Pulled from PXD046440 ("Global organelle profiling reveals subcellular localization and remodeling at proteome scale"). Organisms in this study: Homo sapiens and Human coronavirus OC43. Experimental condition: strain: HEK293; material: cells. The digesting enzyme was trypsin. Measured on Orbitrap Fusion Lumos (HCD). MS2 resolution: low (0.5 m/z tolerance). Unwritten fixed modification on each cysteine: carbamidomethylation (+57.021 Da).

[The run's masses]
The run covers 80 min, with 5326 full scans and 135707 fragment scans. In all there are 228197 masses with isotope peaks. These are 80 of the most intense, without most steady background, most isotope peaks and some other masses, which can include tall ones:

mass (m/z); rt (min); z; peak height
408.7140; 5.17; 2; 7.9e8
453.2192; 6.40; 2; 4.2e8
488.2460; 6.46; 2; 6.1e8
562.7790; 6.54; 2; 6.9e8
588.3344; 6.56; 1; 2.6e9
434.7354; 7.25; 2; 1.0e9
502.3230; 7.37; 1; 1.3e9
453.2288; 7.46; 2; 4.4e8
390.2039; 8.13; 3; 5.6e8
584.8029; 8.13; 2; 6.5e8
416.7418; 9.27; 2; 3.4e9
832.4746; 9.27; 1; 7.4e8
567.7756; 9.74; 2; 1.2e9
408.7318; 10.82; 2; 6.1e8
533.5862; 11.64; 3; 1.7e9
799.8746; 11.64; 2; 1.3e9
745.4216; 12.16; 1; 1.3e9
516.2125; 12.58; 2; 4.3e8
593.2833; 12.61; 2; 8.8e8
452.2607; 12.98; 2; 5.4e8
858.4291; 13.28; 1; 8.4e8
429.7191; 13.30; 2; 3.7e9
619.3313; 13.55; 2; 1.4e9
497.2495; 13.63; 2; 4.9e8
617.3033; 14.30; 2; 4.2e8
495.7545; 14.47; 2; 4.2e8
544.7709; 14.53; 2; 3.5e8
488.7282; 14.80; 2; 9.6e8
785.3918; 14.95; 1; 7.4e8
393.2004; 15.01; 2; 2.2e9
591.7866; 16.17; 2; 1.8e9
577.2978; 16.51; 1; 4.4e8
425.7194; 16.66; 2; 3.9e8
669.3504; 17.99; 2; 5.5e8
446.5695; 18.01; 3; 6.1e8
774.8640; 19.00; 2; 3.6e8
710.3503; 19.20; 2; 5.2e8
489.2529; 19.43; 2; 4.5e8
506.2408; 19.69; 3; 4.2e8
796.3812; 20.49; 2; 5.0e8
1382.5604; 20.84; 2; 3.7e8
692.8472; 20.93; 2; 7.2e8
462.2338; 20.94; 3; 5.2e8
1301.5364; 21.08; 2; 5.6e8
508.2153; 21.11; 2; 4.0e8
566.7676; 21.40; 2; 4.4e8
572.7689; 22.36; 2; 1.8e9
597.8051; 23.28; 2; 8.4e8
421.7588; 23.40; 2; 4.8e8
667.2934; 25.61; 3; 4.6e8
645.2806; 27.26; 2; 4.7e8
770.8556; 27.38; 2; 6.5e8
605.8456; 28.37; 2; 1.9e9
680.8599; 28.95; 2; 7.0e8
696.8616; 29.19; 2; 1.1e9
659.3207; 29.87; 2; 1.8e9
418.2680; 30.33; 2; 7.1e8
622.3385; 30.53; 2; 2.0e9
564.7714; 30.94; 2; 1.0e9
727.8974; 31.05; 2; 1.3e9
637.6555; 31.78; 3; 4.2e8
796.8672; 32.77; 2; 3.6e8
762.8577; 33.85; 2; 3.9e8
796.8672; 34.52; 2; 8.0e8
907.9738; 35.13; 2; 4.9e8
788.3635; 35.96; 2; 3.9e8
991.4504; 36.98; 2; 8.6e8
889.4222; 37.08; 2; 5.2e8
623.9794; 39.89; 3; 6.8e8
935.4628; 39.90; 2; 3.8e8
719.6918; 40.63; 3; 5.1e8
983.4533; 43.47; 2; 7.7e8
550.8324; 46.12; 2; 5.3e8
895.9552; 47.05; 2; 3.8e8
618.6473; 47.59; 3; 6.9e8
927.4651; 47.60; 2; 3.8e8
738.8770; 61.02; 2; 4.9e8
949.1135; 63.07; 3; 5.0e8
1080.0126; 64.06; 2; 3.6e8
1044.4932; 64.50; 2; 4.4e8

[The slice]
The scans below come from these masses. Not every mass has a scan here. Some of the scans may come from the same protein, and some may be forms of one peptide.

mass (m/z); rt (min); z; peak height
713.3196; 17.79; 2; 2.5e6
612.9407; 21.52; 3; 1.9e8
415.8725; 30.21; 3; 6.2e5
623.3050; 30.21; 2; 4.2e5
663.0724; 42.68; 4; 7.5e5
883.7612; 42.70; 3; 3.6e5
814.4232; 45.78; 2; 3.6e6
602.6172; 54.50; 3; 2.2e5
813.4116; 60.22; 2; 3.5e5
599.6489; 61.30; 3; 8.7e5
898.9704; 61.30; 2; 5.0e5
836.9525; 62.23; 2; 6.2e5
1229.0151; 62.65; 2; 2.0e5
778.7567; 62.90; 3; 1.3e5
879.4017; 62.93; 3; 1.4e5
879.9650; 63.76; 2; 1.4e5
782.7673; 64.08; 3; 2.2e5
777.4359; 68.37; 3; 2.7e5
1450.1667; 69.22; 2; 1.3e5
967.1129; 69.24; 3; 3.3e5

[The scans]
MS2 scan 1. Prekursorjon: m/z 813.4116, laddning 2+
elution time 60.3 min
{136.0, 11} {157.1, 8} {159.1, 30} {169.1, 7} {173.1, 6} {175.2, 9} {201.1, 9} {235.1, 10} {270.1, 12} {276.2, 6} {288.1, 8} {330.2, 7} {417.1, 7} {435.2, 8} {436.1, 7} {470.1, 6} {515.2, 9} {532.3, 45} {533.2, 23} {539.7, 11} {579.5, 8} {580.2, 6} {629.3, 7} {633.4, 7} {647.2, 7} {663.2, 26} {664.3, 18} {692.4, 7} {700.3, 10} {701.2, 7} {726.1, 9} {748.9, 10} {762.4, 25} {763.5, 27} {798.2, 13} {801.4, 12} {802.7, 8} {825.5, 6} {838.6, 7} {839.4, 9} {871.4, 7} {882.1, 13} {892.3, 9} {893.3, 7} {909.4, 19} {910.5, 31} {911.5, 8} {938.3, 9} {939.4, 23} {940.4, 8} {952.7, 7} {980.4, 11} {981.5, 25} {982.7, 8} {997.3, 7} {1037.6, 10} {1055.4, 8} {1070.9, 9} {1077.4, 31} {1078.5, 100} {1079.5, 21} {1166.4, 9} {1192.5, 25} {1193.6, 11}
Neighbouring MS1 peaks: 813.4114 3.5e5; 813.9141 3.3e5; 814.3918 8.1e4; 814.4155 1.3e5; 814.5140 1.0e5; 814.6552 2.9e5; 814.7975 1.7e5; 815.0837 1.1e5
Explained peaks: 157.1 y1-18, 173.1 a2, 175.2 y1, 201.1 b2, 270.1 y2-18 or b3-18, 288.1 y2 or b3, 515.2 y4-17, 532.3 y4, 539.7 y9(2+), 629.3 b6-17, 663.2 y5, 700.3 b7-17, 762.4 y6, 909.4 y7, 980.4 y8, 1077.4 y9
Proposed peptide: LSSM[+15.9949]NPAFVMPFLR (prob. 0.99)

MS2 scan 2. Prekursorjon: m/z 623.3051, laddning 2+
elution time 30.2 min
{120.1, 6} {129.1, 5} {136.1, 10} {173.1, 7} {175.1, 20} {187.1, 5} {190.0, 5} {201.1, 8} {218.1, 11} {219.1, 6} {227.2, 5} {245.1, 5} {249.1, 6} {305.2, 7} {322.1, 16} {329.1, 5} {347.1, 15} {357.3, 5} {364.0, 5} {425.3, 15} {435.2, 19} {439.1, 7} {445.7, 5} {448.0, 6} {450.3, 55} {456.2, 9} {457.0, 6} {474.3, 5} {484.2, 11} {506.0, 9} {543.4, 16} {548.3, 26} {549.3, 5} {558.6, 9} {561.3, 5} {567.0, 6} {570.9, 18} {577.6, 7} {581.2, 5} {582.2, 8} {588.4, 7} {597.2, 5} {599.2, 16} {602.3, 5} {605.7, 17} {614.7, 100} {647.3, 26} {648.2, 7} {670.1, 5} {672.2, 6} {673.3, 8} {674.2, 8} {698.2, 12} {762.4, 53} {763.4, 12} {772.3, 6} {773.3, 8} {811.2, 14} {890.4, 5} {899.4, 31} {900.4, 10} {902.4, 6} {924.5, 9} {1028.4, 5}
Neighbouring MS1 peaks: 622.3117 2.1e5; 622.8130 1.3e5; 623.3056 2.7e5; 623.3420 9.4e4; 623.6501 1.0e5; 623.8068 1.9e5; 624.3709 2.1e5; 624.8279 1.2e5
Explained peaks: 120.1 immonium F, 175.1 y1, 190.0 a2, 218.1 b2, 305.2 y2-17, 322.1 y2, 329.1 b3-18, 347.1 b3, 435.2 y3, 450.3 y7(2+), 456.2 a4, 484.2 b4, 506.0 y8-18(2+), 543.4 y9(2+), 548.3 y4, 549.3 y4 isotope, 581.2 b5-18, 599.2 b5, 614.7 precursor-18(2+), 647.3 y5, 648.2 y5 isotope, 698.2 b6, 762.4 y6, 763.4 y6 isotope, 811.2 b7, 899.4 y7, 900.4 y7 isotope, 924.5 b8, 1028.4 y8
Proposed peptide: CGEHDVLIFR (prob. 0.99)

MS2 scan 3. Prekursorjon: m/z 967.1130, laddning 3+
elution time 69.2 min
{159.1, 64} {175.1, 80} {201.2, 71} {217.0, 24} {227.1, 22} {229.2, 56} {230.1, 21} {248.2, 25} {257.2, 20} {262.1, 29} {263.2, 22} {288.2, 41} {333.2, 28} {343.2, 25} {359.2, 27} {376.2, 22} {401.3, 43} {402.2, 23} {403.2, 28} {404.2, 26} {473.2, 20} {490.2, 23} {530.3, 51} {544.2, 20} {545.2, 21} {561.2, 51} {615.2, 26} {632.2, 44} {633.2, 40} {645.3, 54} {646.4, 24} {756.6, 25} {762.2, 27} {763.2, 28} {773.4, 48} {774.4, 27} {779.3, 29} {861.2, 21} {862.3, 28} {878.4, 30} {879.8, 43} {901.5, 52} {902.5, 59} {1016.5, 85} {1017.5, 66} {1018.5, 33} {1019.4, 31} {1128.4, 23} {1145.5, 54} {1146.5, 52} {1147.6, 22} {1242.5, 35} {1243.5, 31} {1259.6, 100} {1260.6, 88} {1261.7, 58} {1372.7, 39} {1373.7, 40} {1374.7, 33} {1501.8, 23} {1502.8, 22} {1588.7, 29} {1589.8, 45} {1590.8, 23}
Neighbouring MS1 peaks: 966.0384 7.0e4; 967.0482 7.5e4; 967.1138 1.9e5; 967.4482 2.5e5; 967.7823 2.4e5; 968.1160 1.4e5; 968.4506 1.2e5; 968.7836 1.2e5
Explained peaks: 159.1 immonium W, 175.1 y1, 201.2 a2 or y3(2+), 229.2 b2, 288.2 y2, 359.2 b3-17, 376.2 b3, 401.3 y3, 473.2 b4-17, 490.2 b4, 530.3 y4, 544.2 b5-17, 561.2 b5, 615.2 b6-17, 632.2 b6, 645.3 y5, 646.4 y5 isotope, 762.2 b7-17, 773.4 y6, 774.4 y6 isotope, 779.3 b7, 878.4 b8, 901.5 y7, 1016.5 y8, 1017.5 y8 isotope, 1128.4 b19(2+) or y9-17, 1145.5 y9, 1242.5 y10-17, 1243.5 y10-17 isotope, 1259.6 y10, 1260.6 y10 isotope, 1372.7 y11, 1373.7 y11 isotope, 1501.8 y12, 1502.8 y12 isotope, 1588.7 y13
Proposed peptide: DLFNAAFVSCWSELNEDQQDELIR (prob. 0.99)

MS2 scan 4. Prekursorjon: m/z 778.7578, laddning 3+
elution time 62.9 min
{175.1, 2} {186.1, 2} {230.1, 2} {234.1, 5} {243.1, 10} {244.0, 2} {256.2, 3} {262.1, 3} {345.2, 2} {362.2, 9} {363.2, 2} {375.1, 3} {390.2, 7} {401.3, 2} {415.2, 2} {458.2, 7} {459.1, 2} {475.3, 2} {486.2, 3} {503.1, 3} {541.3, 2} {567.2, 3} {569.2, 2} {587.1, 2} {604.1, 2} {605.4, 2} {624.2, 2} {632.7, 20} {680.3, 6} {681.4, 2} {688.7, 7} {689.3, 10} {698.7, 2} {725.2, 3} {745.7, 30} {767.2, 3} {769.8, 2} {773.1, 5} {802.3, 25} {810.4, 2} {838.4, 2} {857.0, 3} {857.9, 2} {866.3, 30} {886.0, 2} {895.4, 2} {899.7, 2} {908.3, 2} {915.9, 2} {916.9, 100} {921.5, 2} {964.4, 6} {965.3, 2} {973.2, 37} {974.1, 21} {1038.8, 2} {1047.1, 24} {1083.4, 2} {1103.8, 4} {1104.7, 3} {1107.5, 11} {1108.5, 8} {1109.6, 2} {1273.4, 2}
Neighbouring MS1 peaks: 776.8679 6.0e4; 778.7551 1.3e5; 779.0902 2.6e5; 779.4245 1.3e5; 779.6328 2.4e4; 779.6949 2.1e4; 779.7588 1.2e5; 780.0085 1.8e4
Explained peaks: 175.1 y1, 243.1 b3, 362.2 a4, 390.2 b4, 486.2 b5-17, 503.1 b5, 567.2 y5, 604.1 b6, 632.7 y12(2+), 680.3 y6, 681.4 y6 isotope, 689.3 y13(2+), 745.7 y14(2+), 802.3 y15(2+), 857.0 y16-18(2+), 866.3 y16(2+), 916.9 y17(2+), 973.2 y18(2+), 1103.8 y20(2+), 1107.5 y11, 1108.5 y11 isotope
Proposed peptide: GANFLTQILLRPGASDLTGSFR (prob. 0.99)

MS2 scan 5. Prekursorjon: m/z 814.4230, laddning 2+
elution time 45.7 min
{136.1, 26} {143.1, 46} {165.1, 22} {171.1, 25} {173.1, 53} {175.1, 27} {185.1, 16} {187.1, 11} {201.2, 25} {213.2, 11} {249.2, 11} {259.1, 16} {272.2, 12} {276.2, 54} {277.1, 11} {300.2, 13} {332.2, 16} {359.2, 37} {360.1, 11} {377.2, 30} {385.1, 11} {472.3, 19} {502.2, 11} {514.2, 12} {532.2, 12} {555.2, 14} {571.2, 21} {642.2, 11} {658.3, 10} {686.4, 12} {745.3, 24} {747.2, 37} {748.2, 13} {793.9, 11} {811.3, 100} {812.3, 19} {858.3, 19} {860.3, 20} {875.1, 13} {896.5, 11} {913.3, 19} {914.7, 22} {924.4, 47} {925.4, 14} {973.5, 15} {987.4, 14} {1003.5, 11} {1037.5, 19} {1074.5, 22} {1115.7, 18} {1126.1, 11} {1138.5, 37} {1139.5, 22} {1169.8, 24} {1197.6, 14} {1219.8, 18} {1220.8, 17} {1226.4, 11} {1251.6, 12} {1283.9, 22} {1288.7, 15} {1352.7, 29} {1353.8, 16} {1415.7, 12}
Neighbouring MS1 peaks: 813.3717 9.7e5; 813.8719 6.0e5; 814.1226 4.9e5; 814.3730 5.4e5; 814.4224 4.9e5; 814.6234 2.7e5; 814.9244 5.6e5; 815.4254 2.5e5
Explained peaks: 136.1 immonium Y, 259.1 b2-17, 276.2 b2, 359.2 b3-18, 377.2 b3, 472.3 b4-18, 686.4 b6-18, 811.3 y6, 812.3 y6 isotope, 896.5 b8-18, 924.4 y7, 925.4 y7 isotope, 1037.5 y8, 1138.5 y9, 1139.5 y9 isotope, 1251.6 y10, 1352.7 y11, 1353.8 y11 isotope
Proposed peptide: FQTITILPM[+15.9949]EQYK (prob. 0.99)

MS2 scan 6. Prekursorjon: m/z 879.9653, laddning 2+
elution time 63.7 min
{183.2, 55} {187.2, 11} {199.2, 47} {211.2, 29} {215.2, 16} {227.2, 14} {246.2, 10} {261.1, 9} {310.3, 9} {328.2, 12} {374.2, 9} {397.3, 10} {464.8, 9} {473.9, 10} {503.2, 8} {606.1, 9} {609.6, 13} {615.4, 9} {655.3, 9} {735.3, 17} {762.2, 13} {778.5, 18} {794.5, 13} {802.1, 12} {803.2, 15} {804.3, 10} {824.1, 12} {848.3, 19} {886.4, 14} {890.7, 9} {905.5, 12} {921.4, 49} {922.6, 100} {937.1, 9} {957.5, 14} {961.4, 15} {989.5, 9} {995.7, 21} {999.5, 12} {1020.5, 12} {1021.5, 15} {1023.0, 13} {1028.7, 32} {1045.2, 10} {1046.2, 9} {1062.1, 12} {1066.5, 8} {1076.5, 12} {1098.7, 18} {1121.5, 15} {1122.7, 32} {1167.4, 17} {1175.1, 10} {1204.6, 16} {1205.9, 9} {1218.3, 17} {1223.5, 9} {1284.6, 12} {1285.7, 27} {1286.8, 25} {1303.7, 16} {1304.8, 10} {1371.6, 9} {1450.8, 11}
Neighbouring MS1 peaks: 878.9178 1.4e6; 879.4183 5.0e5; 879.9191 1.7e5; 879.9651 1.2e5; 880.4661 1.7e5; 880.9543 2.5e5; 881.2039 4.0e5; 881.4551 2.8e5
Explained peaks: 187.2 a2, 215.2 b2, 310.3 b3-18, 328.2 b3, 735.3 y6-18, 824.1 y7, 921.4 y8, 1020.5 y9, 1121.5 y10, 1284.6 y11
Proposed peptide: TLLM[+15.9949]YTVPAVQGFFR (prob. 0.90)

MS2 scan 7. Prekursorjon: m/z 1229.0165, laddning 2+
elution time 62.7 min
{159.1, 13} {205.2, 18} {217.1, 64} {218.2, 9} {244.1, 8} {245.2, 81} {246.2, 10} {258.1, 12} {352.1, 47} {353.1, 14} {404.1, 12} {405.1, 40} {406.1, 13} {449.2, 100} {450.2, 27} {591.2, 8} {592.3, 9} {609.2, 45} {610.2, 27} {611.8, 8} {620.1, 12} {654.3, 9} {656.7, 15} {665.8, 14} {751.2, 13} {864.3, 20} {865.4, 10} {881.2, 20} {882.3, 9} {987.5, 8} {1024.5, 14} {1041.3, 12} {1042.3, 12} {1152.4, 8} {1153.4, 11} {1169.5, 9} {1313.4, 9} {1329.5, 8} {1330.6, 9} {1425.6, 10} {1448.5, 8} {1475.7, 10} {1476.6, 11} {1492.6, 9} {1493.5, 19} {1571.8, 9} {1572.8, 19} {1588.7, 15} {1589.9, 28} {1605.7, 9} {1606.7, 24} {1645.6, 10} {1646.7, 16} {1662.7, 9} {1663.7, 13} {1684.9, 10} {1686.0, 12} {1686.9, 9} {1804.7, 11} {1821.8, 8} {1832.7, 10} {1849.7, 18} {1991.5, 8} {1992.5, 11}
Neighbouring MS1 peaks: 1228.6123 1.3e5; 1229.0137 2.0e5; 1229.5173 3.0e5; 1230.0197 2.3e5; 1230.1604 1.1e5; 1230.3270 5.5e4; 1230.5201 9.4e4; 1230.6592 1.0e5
Explained peaks: 159.1 immonium W, 205.2 y1, 352.1 y2, 353.1 y2 isotope, 449.2 y3, 450.2 y3 isotope, 591.2 y4-18, 609.2 y4, 654.3 b6, 751.2 b7-17, 864.3 b8-17, 865.4 b8-17 isotope, 881.2 b8, 882.3 b8 isotope, 1024.5 b9-17, 1041.3 b9, 1152.4 b10-17, 1169.5 b10, 1329.5 b11, 1492.6 b12, 1588.7 b13-17, 1605.7 b13, 1645.6 b14-17, 1662.7 b14
Proposed peptide: QATSHENLCQCYIGWCPFW (prob. 0.99)

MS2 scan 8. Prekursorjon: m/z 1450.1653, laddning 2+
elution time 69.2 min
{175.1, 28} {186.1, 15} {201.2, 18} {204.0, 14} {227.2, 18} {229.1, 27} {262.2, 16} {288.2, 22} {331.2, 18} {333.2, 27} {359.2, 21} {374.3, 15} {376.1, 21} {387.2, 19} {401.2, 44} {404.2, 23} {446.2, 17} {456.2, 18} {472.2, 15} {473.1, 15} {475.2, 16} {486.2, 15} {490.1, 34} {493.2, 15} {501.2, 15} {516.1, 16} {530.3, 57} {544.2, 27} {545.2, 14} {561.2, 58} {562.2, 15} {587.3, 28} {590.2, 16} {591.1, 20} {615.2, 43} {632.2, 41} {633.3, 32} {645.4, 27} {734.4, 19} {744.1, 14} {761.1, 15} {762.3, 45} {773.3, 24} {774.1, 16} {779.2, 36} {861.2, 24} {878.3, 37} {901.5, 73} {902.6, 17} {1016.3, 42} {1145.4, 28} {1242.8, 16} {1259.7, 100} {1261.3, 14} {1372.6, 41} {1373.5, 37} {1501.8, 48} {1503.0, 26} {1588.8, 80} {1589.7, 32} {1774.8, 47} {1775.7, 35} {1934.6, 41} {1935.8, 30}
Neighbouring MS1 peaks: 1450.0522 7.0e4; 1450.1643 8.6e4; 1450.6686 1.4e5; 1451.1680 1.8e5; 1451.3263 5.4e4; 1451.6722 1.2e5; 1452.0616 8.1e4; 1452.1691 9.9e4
Same neutral mass as scan 3, at another charge and at about the same time. Recurring here: that scan's y6, y7, y8, y9, y10, y11, y12 and y13.
Explained peaks: 175.1 y1, 201.2 a2, 229.1 b2, 288.2 y2, 376.1 b3, 401.2 y3, 472.2 b4-18, 473.1 b4-17, 490.1 b4, 530.3 y4, 544.2 b5-17, 561.2 b5, 562.2 b5 isotope, 615.2 b6-17, 632.2 b6, 645.4 y5, 762.3 b7-17, 773.3 y6, 779.2 b7, 861.2 b8-17, 878.3 b8, 901.5 y7, 902.6 y7 isotope, 1016.3 y8, 1145.4 y9, 1259.7 y10, 1372.6 y11, 1373.5 y11 isotope, 1501.8 y12, 1588.8 y13, 1589.7 y13 isotope, 1774.8 y14, 1775.7 y14 isotope, 1934.6 y15, 1935.8 y15 isotope
Proposed peptide: DLFNAAFVSCWSELNEDQQDELIR (prob. 0.99)

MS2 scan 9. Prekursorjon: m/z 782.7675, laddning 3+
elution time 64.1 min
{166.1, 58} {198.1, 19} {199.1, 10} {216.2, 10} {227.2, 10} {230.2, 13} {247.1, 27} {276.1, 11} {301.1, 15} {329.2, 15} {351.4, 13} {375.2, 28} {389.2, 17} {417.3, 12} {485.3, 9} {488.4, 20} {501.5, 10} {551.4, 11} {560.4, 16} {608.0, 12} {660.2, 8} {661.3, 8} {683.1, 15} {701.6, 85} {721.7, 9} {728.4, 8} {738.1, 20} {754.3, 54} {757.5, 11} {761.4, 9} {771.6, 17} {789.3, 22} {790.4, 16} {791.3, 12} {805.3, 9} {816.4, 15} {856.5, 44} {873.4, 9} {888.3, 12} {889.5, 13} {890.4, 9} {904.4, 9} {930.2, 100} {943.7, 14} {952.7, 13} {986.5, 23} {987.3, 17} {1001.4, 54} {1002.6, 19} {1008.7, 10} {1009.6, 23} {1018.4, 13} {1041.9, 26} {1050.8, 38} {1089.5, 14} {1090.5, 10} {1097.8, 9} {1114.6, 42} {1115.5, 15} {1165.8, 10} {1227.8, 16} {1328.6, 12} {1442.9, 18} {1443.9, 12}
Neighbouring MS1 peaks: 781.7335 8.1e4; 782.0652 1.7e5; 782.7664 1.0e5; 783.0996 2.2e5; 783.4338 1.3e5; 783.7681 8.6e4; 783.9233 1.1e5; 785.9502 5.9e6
Explained peaks: 247.1 b2, 351.4 y6(2+), 375.2 b3, 485.3 y4-18, 488.4 b4, 501.5 y9(2+), 551.4 b10-18(2+), 560.4 b10(2+), 608.0 b11-18(2+), 701.6 y6, 771.6 y14(2+), 805.3 b7, 816.4 y7, 856.5 y16(2+), 904.4 b8, 930.2 y17(2+), 986.5 y18(2+), 1001.4 y9, 1018.4 b9, 1050.8 y19(2+), 1114.6 y10, 1115.5 y10 isotope, 1227.8 y11, 1328.6 y12, 1442.9 y13, 1443.9 y13 isotope
Proposed peptide: VM[+15.9949]QLFGLVNTLLANDPTSLRK (prob. 0.99)

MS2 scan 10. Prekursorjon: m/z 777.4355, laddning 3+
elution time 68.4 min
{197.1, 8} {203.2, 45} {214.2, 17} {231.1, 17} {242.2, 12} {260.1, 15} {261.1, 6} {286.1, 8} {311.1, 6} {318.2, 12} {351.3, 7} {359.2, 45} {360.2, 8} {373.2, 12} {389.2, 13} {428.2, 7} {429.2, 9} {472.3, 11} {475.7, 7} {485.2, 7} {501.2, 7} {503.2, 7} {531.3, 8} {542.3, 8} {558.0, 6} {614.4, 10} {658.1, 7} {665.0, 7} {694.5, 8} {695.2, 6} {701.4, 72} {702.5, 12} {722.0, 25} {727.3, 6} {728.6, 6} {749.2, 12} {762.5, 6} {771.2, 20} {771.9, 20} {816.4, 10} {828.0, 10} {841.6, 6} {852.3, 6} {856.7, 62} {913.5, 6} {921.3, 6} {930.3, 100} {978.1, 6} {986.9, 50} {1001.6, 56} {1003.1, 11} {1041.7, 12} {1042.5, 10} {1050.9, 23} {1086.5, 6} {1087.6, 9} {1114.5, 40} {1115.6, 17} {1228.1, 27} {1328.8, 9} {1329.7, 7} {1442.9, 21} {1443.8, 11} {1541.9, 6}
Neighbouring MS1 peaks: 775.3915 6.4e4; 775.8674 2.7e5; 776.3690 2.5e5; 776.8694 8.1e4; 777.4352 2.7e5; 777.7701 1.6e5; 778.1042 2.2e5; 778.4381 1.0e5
Against scan 9, this peptide measures about 16.00 Da lighter. Shared peaks include that scan's y9(2+), y10, y12, y13, y16(2+), y17(2+), y18(2+) and y19(2+). Shifted by that mass: scan 9's b2 to 231.1, b3 to 359.2, b4 to 472.3.
Explained peaks: 203.2 a2, 231.1 b2, 351.3 y6(2+), 359.2 b3, 360.2 b3 isotope, 472.3 b4, 501.2 y9(2+), 503.2 y4, 558.0 y10(2+), 614.4 y11(2+), 658.1 y18(3+), 665.0 y12(2+), 701.4 y6, 702.5 y6 isotope, 722.0 y13(2+), 749.2 b14-18(2+), 762.5 y14-18(2+), 816.4 y7, 828.0 y15(2+), 856.7 y16(2+), 913.5 y8-17, 921.3 y17-18(2+), 930.3 y17(2+), 986.9 y18(2+), 1001.6 y9, 1041.7 y19-18(2+), 1050.9 y19(2+), 1114.5 y10, 1115.6 y10 isotope, 1328.8 y12, 1442.9 y13, 1443.8 y13 isotope, 1541.9 y14
Proposed peptide: VMQLFGLVNTLLANDPTSLRK (prob. 0.99)

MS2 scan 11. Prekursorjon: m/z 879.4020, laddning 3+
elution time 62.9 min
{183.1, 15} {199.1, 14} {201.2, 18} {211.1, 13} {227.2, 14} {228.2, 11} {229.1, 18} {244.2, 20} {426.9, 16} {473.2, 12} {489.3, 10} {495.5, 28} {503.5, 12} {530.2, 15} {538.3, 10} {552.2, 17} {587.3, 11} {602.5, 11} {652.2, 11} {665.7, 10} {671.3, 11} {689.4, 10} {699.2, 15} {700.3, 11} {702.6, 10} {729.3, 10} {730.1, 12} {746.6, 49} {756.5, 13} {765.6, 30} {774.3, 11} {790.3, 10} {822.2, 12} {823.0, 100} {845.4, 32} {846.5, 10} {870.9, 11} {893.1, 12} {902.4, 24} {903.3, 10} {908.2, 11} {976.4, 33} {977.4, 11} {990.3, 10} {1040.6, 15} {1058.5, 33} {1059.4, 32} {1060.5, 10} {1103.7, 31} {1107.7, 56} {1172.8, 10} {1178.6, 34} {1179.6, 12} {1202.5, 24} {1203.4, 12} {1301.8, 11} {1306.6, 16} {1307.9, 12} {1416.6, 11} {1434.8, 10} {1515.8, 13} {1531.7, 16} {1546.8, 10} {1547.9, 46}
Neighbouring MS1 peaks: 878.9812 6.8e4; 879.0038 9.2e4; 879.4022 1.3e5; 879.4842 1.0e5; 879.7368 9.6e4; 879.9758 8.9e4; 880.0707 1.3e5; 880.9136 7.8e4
Explained peaks: 201.2 y3(2+), 530.2 y4, 552.2 b9(2+), 665.7 b11(2+), 730.1 b12(2+), 746.6 y6, 756.5 b13-18(2+), 765.6 b13(2+), 845.4 y7, 846.5 y7 isotope, 976.4 y8, 977.4 y8 isotope, 990.3 b8, 1107.7 y9 or y19(2+), 1178.6 y10, 1179.6 y10 isotope, 1202.5 b10, 1203.4 b10 isotope, 1306.6 y11, 1434.8 y12
Proposed peptide: NM[+15.9949]CEHSNTLVQQAMMVSEELIR (prob. 0.98)

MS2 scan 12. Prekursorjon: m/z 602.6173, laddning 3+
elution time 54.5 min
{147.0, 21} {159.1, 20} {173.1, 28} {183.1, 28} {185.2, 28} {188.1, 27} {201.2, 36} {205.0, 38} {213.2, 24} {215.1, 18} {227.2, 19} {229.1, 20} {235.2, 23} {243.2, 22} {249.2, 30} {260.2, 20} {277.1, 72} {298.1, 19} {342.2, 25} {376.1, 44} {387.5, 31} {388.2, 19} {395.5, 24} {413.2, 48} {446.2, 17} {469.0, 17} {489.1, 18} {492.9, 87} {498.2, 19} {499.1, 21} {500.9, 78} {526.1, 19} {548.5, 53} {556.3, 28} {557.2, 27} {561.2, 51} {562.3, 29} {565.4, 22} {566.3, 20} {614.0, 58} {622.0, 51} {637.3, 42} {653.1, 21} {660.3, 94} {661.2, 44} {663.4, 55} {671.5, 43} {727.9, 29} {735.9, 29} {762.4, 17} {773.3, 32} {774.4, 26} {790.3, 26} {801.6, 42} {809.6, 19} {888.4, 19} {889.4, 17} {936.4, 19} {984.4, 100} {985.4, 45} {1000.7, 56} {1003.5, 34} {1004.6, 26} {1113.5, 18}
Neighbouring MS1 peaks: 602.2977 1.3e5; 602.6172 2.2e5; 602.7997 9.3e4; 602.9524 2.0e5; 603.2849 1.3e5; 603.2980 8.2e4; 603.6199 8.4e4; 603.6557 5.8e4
Explained peaks: 205.0 b2, 492.9 y8(2+), 614.0 y10(2+), 637.3 y5, 663.4 y11(2+), 727.9 y12(2+), 801.6 y13(2+), 984.4 y8, 985.4 y8 isotope, 1113.5 y9
Proposed peptide: GM[+15.9949]FEVLEPLHAMMER (prob. 0.99)

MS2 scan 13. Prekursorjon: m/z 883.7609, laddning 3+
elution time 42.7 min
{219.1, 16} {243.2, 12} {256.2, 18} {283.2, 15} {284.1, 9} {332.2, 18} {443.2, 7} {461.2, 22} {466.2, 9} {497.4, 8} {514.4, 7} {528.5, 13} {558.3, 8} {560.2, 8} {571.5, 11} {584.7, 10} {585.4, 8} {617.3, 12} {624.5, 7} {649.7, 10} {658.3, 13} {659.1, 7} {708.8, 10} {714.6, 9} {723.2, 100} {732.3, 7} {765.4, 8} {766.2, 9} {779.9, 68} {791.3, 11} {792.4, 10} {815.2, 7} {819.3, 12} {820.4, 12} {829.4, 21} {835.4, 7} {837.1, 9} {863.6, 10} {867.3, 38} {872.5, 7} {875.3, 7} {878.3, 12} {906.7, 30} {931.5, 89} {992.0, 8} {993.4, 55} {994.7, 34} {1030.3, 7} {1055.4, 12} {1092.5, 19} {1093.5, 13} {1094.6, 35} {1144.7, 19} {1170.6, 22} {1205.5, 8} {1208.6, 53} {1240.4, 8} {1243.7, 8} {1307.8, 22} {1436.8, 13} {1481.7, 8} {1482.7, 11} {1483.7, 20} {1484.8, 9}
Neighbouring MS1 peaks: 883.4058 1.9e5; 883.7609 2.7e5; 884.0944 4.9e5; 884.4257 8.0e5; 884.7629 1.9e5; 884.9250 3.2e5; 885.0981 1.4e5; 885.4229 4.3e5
Explained peaks: 283.2 a2, 497.4 y9(2+), 528.5 b8(2+), 584.7 b9(2+), 617.3 y5, 658.3 b10(2+), 723.2 b11(2+), 732.3 y6, 779.9 b12(2+), 819.3 y7, 863.6 b14-18(2+), 872.5 b14(2+), 992.0 y17(2+), 993.4 y9, 1055.4 b8, 1092.5 y10, 1093.5 y10 isotope, 1205.5 y11, 1481.7 y13
Proposed peptide: FYDQLNHHIFELVSSSDANERK (prob. 0.99)

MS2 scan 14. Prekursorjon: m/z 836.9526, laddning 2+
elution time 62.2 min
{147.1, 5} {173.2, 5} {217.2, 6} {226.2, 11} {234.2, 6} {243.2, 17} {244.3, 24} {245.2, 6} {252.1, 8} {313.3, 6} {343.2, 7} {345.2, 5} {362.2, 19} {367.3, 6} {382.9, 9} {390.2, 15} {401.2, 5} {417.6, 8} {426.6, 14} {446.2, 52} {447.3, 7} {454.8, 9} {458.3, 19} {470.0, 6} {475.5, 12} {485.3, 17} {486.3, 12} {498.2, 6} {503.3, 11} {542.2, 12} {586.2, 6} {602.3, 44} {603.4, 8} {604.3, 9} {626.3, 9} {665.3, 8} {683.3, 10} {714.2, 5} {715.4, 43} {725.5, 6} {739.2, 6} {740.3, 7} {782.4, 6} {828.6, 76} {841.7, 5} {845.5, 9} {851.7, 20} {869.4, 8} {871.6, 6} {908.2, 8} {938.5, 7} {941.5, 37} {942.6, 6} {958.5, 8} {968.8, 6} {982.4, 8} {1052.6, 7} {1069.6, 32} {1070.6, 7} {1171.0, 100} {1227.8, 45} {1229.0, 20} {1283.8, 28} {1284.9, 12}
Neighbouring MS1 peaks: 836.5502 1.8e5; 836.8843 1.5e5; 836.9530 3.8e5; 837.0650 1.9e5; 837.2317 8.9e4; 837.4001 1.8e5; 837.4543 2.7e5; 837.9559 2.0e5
Relative to scan 4, this peptide measures about 661.36 Da lighter. Shared peaks include that scan's b3, b4, b5 and b6. Shifted by that mass: scan 4's y11 to 446.2 (y5 here).
Explained peaks: 226.2 b3-17, 243.2 b3, 362.2 a4, 390.2 b4, 446.2 y5, 447.3 y5 isotope, 485.3 b5-18, 503.3 b5, 586.2 b6-18, 602.3 y6, 603.4 y6 isotope, 604.3 b6, 715.4 y7, 845.5 b8, 941.5 y9, 942.6 y9 isotope, 958.5 b9, 1052.6 y10-17, 1069.6 y10, 1070.6 y10 isotope, 1227.8 b11, 1283.8 y12, 1284.9 y12 isotope
Proposed peptide: GANFLTQILLRPGASD (prob. 0.99)

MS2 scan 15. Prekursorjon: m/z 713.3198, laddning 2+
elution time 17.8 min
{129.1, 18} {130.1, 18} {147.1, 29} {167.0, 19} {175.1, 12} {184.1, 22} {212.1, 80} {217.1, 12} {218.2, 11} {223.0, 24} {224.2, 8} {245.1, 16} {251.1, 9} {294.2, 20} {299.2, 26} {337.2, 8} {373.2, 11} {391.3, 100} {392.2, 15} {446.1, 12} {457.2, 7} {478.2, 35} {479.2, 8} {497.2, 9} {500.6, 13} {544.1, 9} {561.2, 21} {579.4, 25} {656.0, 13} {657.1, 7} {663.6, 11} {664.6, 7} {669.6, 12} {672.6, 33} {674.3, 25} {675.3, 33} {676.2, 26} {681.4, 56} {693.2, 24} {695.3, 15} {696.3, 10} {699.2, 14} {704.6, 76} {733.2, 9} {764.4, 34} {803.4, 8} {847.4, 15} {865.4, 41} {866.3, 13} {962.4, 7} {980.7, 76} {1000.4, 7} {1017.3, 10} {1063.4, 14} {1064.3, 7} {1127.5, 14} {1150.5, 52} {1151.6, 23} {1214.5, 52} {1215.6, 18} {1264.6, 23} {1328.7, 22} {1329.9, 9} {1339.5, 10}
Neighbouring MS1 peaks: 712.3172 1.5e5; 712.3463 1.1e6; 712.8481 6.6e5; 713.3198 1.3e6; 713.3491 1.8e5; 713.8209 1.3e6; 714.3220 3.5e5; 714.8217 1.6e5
Explained peaks: 129.1 y1-18, 130.1 y1-17, 147.1 y1, 184.1 a2, 212.1 b2, 294.2 y2, 299.2 b3, 373.2 y3-18, 391.3 y3, 392.2 y3 isotope, 446.1 b4, 478.2 y4, 479.2 y4 isotope, 544.1 b5-17, 561.2 b5, 579.4 y5, 656.0 y12-18(2+), 693.2 y6, 704.6 precursor-18(2+), 733.2 b7, 764.4 y7, 847.4 b8 or y8-18, 865.4 y8, 866.3 y8 isotope, 962.4 y9-18, 980.7 y9, 1127.5 y10, 1214.5 y11, 1215.6 y11 isotope, 1328.7 y12, 1329.9 y12 isotope
Proposed peptide: PNSM[+15.9949]DTANTSPFK (prob. 0.99)

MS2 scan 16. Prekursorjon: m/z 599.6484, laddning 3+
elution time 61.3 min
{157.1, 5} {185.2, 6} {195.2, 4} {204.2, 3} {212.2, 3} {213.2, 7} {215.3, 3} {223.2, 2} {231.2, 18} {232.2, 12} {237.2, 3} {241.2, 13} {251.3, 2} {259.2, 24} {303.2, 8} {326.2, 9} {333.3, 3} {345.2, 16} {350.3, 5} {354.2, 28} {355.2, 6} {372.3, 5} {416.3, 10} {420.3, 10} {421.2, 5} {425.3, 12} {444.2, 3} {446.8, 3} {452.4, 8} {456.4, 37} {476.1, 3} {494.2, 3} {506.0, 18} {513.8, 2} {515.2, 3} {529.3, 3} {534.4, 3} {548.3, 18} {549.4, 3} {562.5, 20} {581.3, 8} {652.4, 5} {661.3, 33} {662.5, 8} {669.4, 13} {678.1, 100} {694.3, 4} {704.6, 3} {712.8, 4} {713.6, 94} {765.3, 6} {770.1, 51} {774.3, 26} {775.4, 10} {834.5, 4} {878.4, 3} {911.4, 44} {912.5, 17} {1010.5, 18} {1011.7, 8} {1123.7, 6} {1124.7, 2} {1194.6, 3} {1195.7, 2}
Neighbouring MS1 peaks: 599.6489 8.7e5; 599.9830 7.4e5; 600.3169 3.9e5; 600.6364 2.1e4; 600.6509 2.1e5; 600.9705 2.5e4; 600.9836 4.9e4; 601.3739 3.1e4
Explained peaks: 157.1 y1-18, 231.2 a2, 232.2 y2, 259.2 b2, 333.3 y3, 354.2 b3-18, 355.2 b3-18 isotope, 372.3 b3, 420.3 y4, 452.4 y12(3+), 456.4 y8(2+), 506.0 y9(2+), 548.3 y5, 549.4 y5 isotope, 562.5 y10(2+), 661.3 y6, 662.5 y6 isotope, 678.1 y12(2+), 713.6 y13(2+), 770.1 y14(2+), 774.3 y7 or b14-18(2+), 834.5 y15(2+), 911.4 y8, 912.5 y8 isotope, 1010.5 y9, 1011.7 y9 isotope, 1123.7 y10, 1124.7 y10 isotope, 1194.6 y11, 1195.7 y11 isotope
Proposed peptide: EELACALVHILQSTGR (prob. 0.99)

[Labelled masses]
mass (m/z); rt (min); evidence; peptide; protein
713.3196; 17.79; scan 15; PNSM[+15.9949]DTANTSPFK; RASAL2
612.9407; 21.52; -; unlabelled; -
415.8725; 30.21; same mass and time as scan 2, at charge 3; CGEHDVLIFR; RASAL2
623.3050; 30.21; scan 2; CGEHDVLIFR; RASAL2
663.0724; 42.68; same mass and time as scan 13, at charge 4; FYDQLNHHIFELVSSSDANERK; MTOR
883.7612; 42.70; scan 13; FYDQLNHHIFELVSSSDANERK; MTOR
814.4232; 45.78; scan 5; FQTITILPM[+15.9949]EQYK; RASAL2
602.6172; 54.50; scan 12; GM[+15.9949]FEVLEPLHAMMER; MTOR
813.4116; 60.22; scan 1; LSSM[+15.9949]NPAFVMPFLR; MTOR
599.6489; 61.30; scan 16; EELACALVHILQSTGR; RASAL2
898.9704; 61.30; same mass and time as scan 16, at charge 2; EELACALVHILQSTGR; RASAL2
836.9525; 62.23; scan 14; GANFLTQILLRPGASD; DPM1
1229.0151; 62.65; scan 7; QATSHENLCQCYIGWCPFW; MTOR
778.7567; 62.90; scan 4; GANFLTQILLRPGASDLTGSFR; DPM1
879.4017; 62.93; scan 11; NM[+15.9949]CEHSNTLVQQAMMVSEELIR; MTOR
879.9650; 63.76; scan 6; TLLM[+15.9949]YTVPAVQGFFR; MTOR
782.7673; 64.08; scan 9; VM[+15.9949]QLFGLVNTLLANDPTSLRK; MTOR
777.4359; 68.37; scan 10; VMQLFGLVNTLLANDPTSLRK; MTOR
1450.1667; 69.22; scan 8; DLFNAAFVSCWSELNEDQQDELIR; MTOR
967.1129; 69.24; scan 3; DLFNAAFVSCWSELNEDQQDELIR; MTOR

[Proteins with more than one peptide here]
- Scans 1, 3, 6, 7, 8, 9, 10, 11, 12 and 13: 8 peptides of Serine/threonine-protein kinase mTOR (MTOR, P42345). These scans cover residues 63-84, 718-731, 1316-1339, 1876-1890, 1997-2018, 2046-2060, 2198-2218 and 2531-2549 of its 2549 residues.
- Scans 2, 5, 15 and 16: 4 peptides of Ras GTPase-activating protein nGAP (RASAL2, Q9UJF2). These scans cover residues 26-38, 290-302, 329-344 and 360-369 of its 1139 residues.
- Scans 4 and 14: 2 peptides of Dolichol-phosphate mannosyltransferase subunit 1 (DPM1, O60762). These scans cover residues 167-188 of its 260 residues.